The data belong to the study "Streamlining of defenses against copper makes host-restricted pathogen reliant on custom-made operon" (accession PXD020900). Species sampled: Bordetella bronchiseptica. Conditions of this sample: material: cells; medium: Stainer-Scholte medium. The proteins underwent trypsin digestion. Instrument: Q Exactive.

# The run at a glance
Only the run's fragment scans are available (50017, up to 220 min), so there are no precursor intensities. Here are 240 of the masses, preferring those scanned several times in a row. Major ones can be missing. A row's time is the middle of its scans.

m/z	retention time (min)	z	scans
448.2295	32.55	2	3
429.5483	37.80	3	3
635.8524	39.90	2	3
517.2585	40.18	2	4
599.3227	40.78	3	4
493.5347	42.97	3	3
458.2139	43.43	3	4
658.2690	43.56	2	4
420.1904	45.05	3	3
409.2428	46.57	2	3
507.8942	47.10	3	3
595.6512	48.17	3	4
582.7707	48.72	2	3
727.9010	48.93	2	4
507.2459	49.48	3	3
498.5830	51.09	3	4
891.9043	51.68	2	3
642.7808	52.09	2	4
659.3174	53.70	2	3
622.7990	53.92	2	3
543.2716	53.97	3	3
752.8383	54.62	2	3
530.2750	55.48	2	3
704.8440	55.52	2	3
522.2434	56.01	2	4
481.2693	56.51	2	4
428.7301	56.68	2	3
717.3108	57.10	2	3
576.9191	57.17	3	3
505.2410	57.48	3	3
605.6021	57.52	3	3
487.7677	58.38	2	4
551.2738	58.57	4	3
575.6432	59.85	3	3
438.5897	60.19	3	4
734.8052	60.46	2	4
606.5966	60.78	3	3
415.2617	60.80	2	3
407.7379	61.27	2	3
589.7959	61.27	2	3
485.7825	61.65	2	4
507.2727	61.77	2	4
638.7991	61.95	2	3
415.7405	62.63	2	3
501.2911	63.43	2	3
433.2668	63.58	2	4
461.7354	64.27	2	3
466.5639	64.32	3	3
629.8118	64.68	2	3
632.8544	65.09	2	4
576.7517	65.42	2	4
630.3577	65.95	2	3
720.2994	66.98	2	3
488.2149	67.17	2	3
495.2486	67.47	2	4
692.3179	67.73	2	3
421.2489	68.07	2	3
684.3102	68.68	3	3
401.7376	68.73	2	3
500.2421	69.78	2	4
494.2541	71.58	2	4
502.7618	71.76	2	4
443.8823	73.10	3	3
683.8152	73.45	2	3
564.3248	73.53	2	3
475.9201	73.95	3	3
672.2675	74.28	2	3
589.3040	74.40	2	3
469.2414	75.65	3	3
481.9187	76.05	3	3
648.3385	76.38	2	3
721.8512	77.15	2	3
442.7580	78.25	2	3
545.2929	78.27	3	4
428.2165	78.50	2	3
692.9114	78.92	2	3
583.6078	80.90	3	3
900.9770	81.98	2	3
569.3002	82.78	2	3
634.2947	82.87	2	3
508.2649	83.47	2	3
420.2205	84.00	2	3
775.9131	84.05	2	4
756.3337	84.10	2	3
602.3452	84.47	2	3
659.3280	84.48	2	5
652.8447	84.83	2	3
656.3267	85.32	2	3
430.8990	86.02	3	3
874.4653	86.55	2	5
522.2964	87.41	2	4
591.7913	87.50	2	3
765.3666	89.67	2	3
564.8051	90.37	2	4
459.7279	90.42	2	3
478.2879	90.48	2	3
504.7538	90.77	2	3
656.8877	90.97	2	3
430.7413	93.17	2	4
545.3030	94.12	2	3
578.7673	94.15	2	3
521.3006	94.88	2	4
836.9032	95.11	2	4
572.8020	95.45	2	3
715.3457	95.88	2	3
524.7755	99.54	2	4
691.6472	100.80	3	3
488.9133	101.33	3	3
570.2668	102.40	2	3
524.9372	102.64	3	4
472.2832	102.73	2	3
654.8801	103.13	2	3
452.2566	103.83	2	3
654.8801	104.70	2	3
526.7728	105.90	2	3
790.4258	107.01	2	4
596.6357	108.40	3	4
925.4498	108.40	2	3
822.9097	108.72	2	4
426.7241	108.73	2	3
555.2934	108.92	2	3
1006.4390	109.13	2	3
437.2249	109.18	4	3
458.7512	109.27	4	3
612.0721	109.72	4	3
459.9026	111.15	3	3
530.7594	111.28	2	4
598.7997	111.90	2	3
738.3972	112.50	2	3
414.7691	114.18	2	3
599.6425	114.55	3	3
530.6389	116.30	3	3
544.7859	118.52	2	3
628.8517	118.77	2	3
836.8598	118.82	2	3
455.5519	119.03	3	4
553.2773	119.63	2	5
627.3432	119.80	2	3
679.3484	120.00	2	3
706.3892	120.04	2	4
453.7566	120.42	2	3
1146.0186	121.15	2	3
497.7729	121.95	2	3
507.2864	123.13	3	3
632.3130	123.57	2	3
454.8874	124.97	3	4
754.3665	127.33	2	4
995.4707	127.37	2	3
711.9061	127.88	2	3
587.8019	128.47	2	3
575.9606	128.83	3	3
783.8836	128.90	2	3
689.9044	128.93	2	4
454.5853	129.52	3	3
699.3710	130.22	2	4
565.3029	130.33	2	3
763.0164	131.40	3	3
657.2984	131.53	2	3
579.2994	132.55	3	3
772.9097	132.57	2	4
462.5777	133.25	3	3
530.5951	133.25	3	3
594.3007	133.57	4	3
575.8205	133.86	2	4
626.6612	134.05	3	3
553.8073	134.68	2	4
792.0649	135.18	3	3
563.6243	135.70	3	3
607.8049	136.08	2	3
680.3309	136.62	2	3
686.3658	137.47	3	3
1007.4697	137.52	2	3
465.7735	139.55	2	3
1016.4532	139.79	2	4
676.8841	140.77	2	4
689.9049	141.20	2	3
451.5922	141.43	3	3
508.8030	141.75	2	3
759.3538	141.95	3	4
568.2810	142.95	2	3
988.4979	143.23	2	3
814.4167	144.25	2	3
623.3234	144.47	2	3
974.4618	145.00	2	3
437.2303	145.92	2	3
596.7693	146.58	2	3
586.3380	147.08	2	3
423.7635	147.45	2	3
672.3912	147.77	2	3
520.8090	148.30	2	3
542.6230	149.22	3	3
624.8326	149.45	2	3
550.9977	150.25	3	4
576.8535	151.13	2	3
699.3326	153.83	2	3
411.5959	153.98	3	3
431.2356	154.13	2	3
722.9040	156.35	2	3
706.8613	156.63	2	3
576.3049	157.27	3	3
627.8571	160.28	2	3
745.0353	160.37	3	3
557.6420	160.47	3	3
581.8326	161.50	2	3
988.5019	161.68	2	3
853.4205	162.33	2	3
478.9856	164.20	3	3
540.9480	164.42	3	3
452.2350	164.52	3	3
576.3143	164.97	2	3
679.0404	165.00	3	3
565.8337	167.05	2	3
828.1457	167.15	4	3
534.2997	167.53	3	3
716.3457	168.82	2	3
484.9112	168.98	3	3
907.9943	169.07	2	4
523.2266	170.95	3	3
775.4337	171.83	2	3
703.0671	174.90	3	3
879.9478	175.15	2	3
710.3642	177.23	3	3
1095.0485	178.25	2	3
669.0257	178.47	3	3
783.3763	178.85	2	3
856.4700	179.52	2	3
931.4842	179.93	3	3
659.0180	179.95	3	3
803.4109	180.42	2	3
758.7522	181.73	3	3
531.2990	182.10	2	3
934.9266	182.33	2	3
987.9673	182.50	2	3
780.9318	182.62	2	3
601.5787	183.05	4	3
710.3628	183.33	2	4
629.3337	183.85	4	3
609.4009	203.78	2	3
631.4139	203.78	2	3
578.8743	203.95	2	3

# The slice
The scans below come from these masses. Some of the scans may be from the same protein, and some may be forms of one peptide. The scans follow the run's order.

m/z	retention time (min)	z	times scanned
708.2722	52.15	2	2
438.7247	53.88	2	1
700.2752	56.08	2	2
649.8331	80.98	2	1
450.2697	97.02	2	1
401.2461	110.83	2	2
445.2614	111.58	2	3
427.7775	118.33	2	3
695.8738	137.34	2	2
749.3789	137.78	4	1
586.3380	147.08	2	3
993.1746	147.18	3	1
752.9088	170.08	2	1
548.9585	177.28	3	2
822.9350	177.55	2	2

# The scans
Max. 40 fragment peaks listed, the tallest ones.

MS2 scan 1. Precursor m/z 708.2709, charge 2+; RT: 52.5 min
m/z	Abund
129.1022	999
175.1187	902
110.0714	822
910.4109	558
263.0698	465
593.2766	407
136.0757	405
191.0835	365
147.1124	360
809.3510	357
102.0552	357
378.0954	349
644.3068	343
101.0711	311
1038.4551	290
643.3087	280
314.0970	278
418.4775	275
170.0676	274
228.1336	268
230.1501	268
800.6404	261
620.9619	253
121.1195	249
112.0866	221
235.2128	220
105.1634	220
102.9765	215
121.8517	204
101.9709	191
Fragment assignments: y1 175.1187; y8 910.4109; b2 263.0698; y5 593.2766; y7 809.3510; immonium E 102.0552; b3 378.0954; immonium Q 101.0711; y9 1038.4551; b3-CH4SO 314.0970; immonium R-NH3 112.0866
ID: M(+15.99)DDQTSEASMER, 99%

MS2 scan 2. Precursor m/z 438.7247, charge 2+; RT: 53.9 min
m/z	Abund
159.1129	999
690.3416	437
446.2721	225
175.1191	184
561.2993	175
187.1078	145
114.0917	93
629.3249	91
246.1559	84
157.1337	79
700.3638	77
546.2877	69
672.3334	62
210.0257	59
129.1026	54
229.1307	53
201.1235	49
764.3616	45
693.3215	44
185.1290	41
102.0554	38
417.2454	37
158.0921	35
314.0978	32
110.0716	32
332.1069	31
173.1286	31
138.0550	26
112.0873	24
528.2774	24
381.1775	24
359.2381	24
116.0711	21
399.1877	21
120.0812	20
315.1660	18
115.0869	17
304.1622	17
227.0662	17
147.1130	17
Fragment assignments: a2 159.1129; y6 690.3416; y4 446.2721; y1 175.1191; y5 561.2993; b2 187.1078; y2 246.1559; y6-H2O 672.3334; y2-NH3 229.1307; int SI 201.1235; immonium E 102.0554; y1-NH3 158.0921; int EDS-H2O 314.0978; int EDS 332.1069; int SI-CO 173.1286; immonium R-NH3 112.0873; y3 359.2381
ID: SVEDSIAR, 99%
Probably mixed in: LAM(+15.99)ELER [z=2] - b2 185.1290; y2 304.1622; y3 417.2454; y4 546.2877; y5 693.3215; y6 764.3616

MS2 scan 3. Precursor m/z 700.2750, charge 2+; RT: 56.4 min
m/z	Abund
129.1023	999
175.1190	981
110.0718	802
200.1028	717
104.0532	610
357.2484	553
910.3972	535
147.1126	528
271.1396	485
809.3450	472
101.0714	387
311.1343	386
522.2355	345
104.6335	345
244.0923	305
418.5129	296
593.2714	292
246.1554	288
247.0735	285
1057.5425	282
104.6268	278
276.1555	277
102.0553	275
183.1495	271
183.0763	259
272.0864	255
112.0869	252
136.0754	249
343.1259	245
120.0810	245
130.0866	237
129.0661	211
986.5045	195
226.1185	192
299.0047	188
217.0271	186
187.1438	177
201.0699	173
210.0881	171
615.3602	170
Relative to scan 1, this peptide measures about 15.99 Da lighter. The peaks in common include scan 1's y1, y5, y7 and y8. Moved by the same mass: scan 1's b2 to 247.0735.
Fragment assignments: y1 175.1190; immonium M 104.0532; y8 910.3972; y7 809.3450; immonium Q 101.0714; y4 522.2355; y5 593.2714; b2 247.0735; immonium E 102.0553; immonium R-NH3 112.0869
ID: MDDQTSEASMER, 99%

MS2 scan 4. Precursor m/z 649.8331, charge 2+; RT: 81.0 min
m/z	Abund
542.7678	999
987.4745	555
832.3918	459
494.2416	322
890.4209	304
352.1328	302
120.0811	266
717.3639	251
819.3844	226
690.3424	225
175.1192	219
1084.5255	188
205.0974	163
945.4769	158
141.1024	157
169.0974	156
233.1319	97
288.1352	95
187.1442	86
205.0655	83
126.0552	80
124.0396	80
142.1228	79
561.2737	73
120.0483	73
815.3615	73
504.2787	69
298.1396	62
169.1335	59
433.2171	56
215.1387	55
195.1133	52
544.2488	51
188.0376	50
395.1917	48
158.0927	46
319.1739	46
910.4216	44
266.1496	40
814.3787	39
Fragment assignments: y10++ 542.7678; y9 987.4745; y9++ 494.2416; y8 890.4209; y7 819.3844; y6 690.3424; y1 175.1192; y10 1084.5255; int PA-CO 141.1024; int PA 169.0974; a2 187.1442; y4 504.2787; int PAE 298.1396; b2 215.1387; int PP 195.1133; int PPAE 395.1917; y1-NH3 158.0927; int PPA 266.1496
ID: LTPPAEGETVER, 99%

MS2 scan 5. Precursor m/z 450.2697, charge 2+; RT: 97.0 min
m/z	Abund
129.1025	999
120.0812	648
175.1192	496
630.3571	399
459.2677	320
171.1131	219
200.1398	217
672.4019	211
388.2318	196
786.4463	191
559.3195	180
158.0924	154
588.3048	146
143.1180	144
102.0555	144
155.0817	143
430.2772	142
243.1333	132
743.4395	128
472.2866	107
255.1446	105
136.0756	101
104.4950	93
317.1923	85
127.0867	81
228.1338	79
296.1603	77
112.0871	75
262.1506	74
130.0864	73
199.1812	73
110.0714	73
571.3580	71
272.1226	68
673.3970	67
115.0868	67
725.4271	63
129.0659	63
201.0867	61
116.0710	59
Fragment assignments: y1 175.1192; y6 630.3571; b2 171.1131; y8 786.4463; y5 559.3195; y1-NH3 158.0924; a2 143.1180; immonium E 102.0555; y4 430.2772; int GVA 228.1338; immonium R-NH3 112.0871; int AEA 272.1226
ID: LGVAEAALR, 99%

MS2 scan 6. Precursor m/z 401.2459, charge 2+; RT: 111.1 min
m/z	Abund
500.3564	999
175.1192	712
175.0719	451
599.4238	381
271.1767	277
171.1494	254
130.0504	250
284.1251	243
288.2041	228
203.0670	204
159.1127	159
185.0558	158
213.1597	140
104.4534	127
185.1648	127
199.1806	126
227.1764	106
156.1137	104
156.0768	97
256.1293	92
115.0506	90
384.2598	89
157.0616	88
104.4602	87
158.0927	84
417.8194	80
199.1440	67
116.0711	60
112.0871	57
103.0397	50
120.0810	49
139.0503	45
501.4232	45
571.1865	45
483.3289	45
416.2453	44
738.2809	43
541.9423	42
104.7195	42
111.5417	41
Fragment assignments: y4 500.3564; y1 175.1192; a2 175.0719; y5 599.4238; y2-NH3 271.1767; int VV-CO 171.1494; b3-H2O 284.1251; y2 288.2041; b2 203.0670; b2-H2O 185.0558; int VL 213.1597; int VL-CO 185.1648; int LL-CO 199.1806; int LL 227.1764; y3-NH3 384.2598; y1-NH3 158.0927; int VV 199.1440; immonium R-NH3 112.0871; y4-NH3 483.3289
ID: DSVVLLR, 98%

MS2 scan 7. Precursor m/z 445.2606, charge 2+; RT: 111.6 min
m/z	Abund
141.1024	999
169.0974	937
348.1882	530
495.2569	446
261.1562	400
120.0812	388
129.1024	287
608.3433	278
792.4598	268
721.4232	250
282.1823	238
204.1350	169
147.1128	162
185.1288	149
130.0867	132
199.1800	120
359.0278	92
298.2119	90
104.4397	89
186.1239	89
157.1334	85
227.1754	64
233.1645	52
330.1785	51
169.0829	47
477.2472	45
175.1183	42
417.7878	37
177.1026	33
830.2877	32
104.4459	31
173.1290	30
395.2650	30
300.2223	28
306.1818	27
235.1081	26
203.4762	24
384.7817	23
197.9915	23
Fragment assignments: a2 141.1024; b2 169.0974; y4 348.1882; y5 495.2569; y3 261.1562; immonium F 120.0812; y1-H2O 129.1024; y6 608.3433; y8 792.4598; y7 721.4232; b3 282.1823; y2 204.1350; y1 147.1128; int AL 185.1288; y1-NH3 130.0867; int LL-CO 199.1800; int ALL 298.2119; y2-H2O 186.1239; int AL-CO 157.1334; int LL 227.1754; y4-H2O 330.1785; y5-H2O 477.2472; b4 395.2650; int FS 235.1081
ID: PALLFSGGK, 99%

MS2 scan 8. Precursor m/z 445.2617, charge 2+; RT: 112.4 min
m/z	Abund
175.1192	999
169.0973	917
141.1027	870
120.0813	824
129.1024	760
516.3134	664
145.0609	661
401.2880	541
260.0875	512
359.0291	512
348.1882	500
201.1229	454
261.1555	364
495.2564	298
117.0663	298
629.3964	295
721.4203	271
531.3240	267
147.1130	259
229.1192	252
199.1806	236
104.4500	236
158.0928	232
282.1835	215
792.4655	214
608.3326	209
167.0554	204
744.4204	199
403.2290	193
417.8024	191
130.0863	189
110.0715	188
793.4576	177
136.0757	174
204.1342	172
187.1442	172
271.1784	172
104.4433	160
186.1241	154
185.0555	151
The same precursor as scan 7. Shared peaks include that scan's b3, y1, y2, y3, y4, y5, y7 and y8.
Fragment assignments: b2 169.0973; a2 141.1027; immonium F 120.0813; y1-H2O 129.1024; y4 348.1882; y3 261.1555; y5 495.2564; y7 721.4203; y1 147.1130; b3 282.1835; y8 792.4655; y1-NH3 130.0863; y2 204.1342; y2-H2O 186.1241
ID: PALLFSGGK, 99%

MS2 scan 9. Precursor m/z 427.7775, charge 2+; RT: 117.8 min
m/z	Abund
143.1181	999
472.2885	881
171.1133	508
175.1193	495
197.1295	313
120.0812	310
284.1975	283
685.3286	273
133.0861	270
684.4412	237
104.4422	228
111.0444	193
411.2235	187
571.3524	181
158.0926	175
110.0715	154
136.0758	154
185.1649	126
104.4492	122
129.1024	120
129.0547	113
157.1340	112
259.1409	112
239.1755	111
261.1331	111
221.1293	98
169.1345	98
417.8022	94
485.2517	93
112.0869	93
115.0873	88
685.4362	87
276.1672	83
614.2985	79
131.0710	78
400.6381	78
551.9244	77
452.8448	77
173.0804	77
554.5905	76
Fragment assignments: a2 143.1181; y4 472.2885; b2 171.1133; y1 175.1193; int VP 197.1295; b3 284.1975; y6 684.4412; y5 571.3524; y1-NH3 158.0926; y2-NH3 259.1409; int VP-CO 169.1345; immonium R-NH3 112.0869; y2 276.1672
ID: GLLVPVTR, 99%

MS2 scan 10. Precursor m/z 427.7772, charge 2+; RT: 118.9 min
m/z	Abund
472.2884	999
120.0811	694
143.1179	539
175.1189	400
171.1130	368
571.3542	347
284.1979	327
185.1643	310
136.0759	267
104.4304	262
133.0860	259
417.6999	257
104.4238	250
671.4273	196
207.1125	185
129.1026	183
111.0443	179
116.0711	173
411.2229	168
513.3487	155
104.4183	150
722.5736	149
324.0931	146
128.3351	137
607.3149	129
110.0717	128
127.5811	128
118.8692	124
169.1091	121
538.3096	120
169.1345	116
Same precursor as scan 9. The peaks in common include scan 9's b2, b3, y1, y4 and y5.
Fragment assignments: y4 472.2884; a2 143.1179; y1 175.1189; b2 171.1130; y5 571.3542; b3 284.1979
ID: GLLVPVTR, 99%

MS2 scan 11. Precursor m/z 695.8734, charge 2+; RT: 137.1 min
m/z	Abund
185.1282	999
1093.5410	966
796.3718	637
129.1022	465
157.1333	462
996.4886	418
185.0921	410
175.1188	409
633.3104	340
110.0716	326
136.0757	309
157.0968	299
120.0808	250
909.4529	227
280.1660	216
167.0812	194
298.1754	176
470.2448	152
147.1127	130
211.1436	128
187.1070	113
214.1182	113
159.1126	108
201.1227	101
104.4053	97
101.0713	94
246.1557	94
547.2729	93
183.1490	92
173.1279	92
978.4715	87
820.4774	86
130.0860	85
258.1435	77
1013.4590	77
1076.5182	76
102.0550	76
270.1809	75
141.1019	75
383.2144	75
Fragment assignments: b2 185.1282; y9 1093.5410; y6 796.3718; a2 157.1333; y8 996.4886; int PS 185.0921; y1 175.1188; y5 633.3104; immonium H 110.0716; immonium Y 136.0757; int PS-CO 157.0968; y7 909.4529; int LPS-H2O 280.1660; int PS-H2O 167.0812; int LPS 298.1754; y4 470.2448; int LP 211.1436; int SI 201.1227; y2 246.1557; y9++ 547.2729; int LP-CO 183.1490; int SI-CO 173.1279; y8-H2O 978.4715; y9-NH3 1076.5182; y3 383.2144
ID: LALPSIYYSHAR, 90%

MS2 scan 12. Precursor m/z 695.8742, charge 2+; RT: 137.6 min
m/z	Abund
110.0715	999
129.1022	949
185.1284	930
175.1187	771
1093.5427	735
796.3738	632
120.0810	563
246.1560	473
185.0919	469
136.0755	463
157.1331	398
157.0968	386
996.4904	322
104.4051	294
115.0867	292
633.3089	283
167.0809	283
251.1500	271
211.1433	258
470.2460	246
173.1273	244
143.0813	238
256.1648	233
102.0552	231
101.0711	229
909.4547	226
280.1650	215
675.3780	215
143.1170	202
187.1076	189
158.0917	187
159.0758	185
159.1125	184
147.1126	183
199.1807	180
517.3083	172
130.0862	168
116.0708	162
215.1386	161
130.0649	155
The same precursor as scan 11. The peaks in common include that scan's y1, y2, y4, y5, y6, y7, y8 and y9.
Fragment assignments: immonium H 110.0715; b2 185.1284; y1 175.1187; y9 1093.5427; y6 796.3738; y2 246.1560; int PS 185.0919; immonium Y 136.0755; a2 157.1331; int PS-CO 157.0968; y8 996.4904; y5 633.3089; int PS-H2O 167.0809; int LP 211.1433; y4 470.2460; y7 909.4547; y1-NH3 158.0917
ID: LALPSIYYSHAR, 99%

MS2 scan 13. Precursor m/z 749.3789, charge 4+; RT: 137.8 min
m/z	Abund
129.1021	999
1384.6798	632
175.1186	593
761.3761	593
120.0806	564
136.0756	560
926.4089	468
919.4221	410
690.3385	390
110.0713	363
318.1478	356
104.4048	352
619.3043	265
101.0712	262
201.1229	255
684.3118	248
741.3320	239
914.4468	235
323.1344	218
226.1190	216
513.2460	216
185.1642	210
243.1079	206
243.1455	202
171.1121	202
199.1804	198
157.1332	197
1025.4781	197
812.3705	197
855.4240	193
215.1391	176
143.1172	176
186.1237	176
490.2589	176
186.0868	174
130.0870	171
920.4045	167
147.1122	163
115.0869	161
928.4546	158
Fragment assignments: y14 1384.6798; y1 175.1186; y7 761.3761; b9 926.4089; y6 690.3385; immonium H 110.0713; y5 619.3043; b6 684.3118; b7 741.3320; int PGA 226.1190; b10++ 513.2460; int GAN 243.1079; b10 1025.4781; b8 812.3705; y4 490.2589
ID: HM(+15.99)ANTLGANVLIDNKPGANGNIAAEEVSR isolated at M+2, 60% / HM(+15.99)ANTLGANVLIDN(+0.98)KPGANGNIAAEEVSR isolated at M+1, 15% / HM(+15.99)ANTLGANVLIDNKPGAN(+0.98)GNIAAEEVSR isolated at M+1, 10%
A deamidated peptide is hard to tell from a heavier isotope of the unmodified one.

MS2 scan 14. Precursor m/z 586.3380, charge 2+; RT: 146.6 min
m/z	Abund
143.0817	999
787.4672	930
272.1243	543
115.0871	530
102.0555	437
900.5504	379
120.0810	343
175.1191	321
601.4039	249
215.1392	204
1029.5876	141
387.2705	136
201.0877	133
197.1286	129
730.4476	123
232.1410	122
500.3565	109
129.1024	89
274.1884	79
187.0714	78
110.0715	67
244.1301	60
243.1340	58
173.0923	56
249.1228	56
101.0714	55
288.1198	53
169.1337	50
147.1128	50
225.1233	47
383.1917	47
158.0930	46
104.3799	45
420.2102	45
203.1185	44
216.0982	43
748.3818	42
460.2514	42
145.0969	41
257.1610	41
Fragment assignments: b2 143.0817; y7 787.4672; b3 272.1243; a2 115.0871; immonium E 102.0555; y8 900.5504; y1 175.1191; y5 601.4039; int TL 215.1392; y9 1029.5876; y3 387.2705; int AE 201.0877; int TL-H2O 197.1286; y6 730.4476; y4 500.3565; y2 274.1884; int GE 187.0714; a3 244.1301; int EL 243.1340; int AE-CO 173.0923; int GET 288.1198; int EL-H2O 225.1233; y1-NH3 158.0930; y2-NH3 257.1610
ID: AAELGETLLVR, 99%

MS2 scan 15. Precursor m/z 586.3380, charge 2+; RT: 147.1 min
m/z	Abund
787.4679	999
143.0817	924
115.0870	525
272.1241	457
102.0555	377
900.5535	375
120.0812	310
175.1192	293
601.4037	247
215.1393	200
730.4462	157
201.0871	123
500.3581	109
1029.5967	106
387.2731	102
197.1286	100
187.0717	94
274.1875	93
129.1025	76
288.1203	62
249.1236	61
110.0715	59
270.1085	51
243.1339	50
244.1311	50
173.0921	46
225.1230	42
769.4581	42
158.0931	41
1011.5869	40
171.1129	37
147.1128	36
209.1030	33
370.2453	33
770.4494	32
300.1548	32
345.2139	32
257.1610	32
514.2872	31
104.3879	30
Same precursor as scan 14. The peaks in common include scan 14's y2, y3, y4, y5, y6, y7, y8 and y9.
Fragment assignments: y7 787.4679; b2 143.0817; a2 115.0870; b3 272.1241; immonium E 102.0555; y8 900.5535; y1 175.1192; y5 601.4037; int TL 215.1393; y6 730.4462; int AE 201.0871; y4 500.3581; y9 1029.5967; y3 387.2731; int TL-H2O 197.1286; int GE 187.0717; y2 274.1875; int GET 288.1203; int GET-H2O 270.1085; int EL 243.1339; a3 244.1311; int AE-CO 173.0921; int EL-H2O 225.1230; y7-H2O 769.4581; y1-NH3 158.0931; y9-H2O 1011.5869; int LG 171.1129; y3-NH3 370.2453; int ELG 300.1548; y2-NH3 257.1610
ID: AAELGETLLVR, 99%

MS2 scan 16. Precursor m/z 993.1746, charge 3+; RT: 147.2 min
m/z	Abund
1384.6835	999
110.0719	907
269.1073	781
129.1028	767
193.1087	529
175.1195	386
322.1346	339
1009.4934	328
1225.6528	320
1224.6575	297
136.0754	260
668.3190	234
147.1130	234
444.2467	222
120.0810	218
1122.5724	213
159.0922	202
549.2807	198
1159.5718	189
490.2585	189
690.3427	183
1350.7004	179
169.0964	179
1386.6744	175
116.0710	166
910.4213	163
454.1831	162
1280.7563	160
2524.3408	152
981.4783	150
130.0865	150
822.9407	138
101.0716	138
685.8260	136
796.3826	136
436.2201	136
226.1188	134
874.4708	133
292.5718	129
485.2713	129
Fragment assignments: y14 1384.6835; immonium H 110.0719; b2 269.1073; y1 175.1195; b3-H2O 322.1346; b10 1009.4934; b6 668.3190; b11 1122.5724; y11 1159.5718; y4 490.2585; y6 690.3427; b9 910.4213; b4 454.1831; b8 796.3826; int PGA 226.1188; y8 874.4708
ID: HMANTLGANVLIDNKPGANGNIAAEEVSR isolated at M+1, 98%

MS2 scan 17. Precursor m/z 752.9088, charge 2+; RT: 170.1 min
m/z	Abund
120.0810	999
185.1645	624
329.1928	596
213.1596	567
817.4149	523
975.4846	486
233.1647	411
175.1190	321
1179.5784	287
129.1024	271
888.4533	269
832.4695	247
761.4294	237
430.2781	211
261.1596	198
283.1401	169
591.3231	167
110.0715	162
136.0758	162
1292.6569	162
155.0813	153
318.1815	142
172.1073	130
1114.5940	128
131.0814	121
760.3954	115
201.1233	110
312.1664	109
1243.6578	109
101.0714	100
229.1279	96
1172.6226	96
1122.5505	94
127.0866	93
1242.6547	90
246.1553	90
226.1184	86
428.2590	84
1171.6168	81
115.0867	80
Fragment assignments: immonium F 120.0810; a2 185.1645; b2 213.1596; y9 817.4149; y11 975.4846; y1 175.1190; y13 1179.5784; y10 888.4533; y4 430.2781; y14 1292.6569; int LGF 318.1815; y8 760.3954; y2-NH3 229.1279; y12 1122.5505; y2 246.1553
ID: IVLGFSAGGGTDAIAR, 99%
Probably mixed in: FLAGPGQAGIYVPGR [z=2] - b2 261.1596; y3 329.1928; y4 428.2590; y5 591.3231; y7 761.4294; y8 832.4695; y11 1114.5940; y12 1171.6168; y13 1242.6547

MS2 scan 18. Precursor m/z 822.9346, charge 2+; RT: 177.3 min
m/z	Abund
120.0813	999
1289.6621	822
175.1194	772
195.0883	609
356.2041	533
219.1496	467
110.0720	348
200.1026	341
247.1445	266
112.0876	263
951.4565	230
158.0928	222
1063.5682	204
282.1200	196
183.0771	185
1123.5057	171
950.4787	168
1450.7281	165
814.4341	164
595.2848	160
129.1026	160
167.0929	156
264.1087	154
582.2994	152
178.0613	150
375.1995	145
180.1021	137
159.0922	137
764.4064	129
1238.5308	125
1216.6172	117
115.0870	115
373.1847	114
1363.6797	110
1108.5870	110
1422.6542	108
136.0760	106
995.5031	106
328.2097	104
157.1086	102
Fragment assignments: immonium F 120.0813; y10 1289.6621; y1 175.1194; b3 356.2041; b2 200.1026; immonium R-NH3 112.0876; y1-NH3 158.0928; y8 1063.5682; b2-NH3 183.0771; y7 950.4787; b5 582.2994; int NLF 375.1995; immonium W 159.0922; y6 764.4064; y3-NH3 373.1847; b9 1108.5870; b8 995.5031; a3 328.2097; y1-H2O 157.1086
ID: AQRPELWNLFNTR, 99%

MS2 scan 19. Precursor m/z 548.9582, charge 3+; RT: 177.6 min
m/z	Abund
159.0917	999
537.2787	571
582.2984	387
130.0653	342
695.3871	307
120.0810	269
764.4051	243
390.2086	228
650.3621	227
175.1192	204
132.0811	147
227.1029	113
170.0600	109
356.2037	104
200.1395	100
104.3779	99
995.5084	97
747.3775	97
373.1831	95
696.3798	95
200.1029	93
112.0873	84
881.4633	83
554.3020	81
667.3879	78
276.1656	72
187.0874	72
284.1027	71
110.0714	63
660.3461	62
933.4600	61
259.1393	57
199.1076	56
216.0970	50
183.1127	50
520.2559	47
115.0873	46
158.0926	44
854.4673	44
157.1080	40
The same neutral mass as scan 18, at another charge and at about the same time. Shared peaks include that scan's b2, b3, b5, b8, y1 and y6.
Fragment assignments: immonium W 159.0917; y4 537.2787; b5 582.2984; b6 695.3871; immonium F 120.0810; y6 764.4051; y3 390.2086; y5 650.3621; y1 175.1192; int PE 227.1029; b3 356.2037; b8 995.5084; y6-NH3 747.3775; y3-NH3 373.1831; b2 200.1029; immonium R-NH3 112.0873; b7 881.4633; a5 554.3020; a6 667.3879; y2 276.1656; y7-NH3 933.4600; y2-NH3 259.1393; int PE-CO 199.1076; int NT 216.0970; y4-NH3 520.2559; y1-NH3 158.0926; y1-H2O 157.1080
ID: AQRPELWNLFNTR, 99%

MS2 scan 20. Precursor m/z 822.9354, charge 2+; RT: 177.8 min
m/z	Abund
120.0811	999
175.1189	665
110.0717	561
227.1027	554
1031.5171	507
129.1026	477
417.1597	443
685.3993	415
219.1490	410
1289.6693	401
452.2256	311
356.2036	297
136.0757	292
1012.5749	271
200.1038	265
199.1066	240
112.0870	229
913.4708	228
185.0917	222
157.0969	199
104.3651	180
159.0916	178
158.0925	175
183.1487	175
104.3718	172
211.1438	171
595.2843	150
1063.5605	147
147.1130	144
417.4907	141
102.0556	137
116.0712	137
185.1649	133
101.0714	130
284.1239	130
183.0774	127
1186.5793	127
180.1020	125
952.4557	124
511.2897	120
Same precursor as scan 18. The peaks in common include that scan's b2, b3, y1, y8 and y10.
Fragment assignments: immonium F 120.0811; y1 175.1189; y10 1289.6693; b3 356.2036; b2 200.1038; immonium R-NH3 112.0870; immonium W 159.0916; y1-NH3 158.0925; y8 1063.5605; immonium E 102.0556; immonium Q 101.0714; b2-NH3 183.0774
ID: AQRPELWNLFNTR, 90%

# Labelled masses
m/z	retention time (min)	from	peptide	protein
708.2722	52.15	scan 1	M(+15.99)DDQTSEASMER	cysD
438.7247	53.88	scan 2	SVEDSIAR	cysD
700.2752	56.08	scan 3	MDDQTSEASMER	cysD
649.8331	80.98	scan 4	LTPPAEGETVER	cysD
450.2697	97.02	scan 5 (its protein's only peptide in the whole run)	LGVAEAALR	Ribosomal protein L11 methyltransferase-like protein (A0ABR4RHG5) (rests on one peptide)
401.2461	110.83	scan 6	DSVVLLR	cysD
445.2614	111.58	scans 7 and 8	PALLFSGGK	cysD
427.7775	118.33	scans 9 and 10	GLLVPVTR	cysD
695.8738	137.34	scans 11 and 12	LALPSIYYSHAR	cysD
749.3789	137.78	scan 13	HM(+15.99)ANTLGANVLIDNKPGANGNIAAEEVSR isolated at M+2 (uncertain)	Tripartite tricarboxylate transporter family receptor (A0ABR4RLJ1)
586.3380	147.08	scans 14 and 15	AAELGETLLVR	cysD
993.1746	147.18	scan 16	HMANTLGANVLIDNKPGANGNIAAEEVSR isolated at M+1	Tripartite tricarboxylate transporter family receptor (A0ABR4RLJ1)
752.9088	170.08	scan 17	IVLGFSAGGGTDAIAR	Tripartite tricarboxylate transporter family receptor (A0ABR4RLJ1)
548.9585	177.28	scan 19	AQRPELWNLFNTR	cysD
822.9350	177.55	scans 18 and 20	AQRPELWNLFNTR	cysD

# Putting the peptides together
- Scans 1, 2, 3, 4, 6, 7, 8, 9, 10, 11, 12, 14, 15, 18, 19 and 20: 9 peptides of Sulfate adenylyltransferase subunit 2 (cysD, A0ABR4RA44). These scans cover residues 31-46, 81-99, 162-174, 203-214, 221-240 and 284-295 of its 302 residues.
- Scans 13, 16 and 17: 2 peptides of Tripartite tricarboxylate transporter family receptor (L490_4580, A0ABR4RLJ1). These scans cover residues 60-75 and 80-108 of its 350 residues.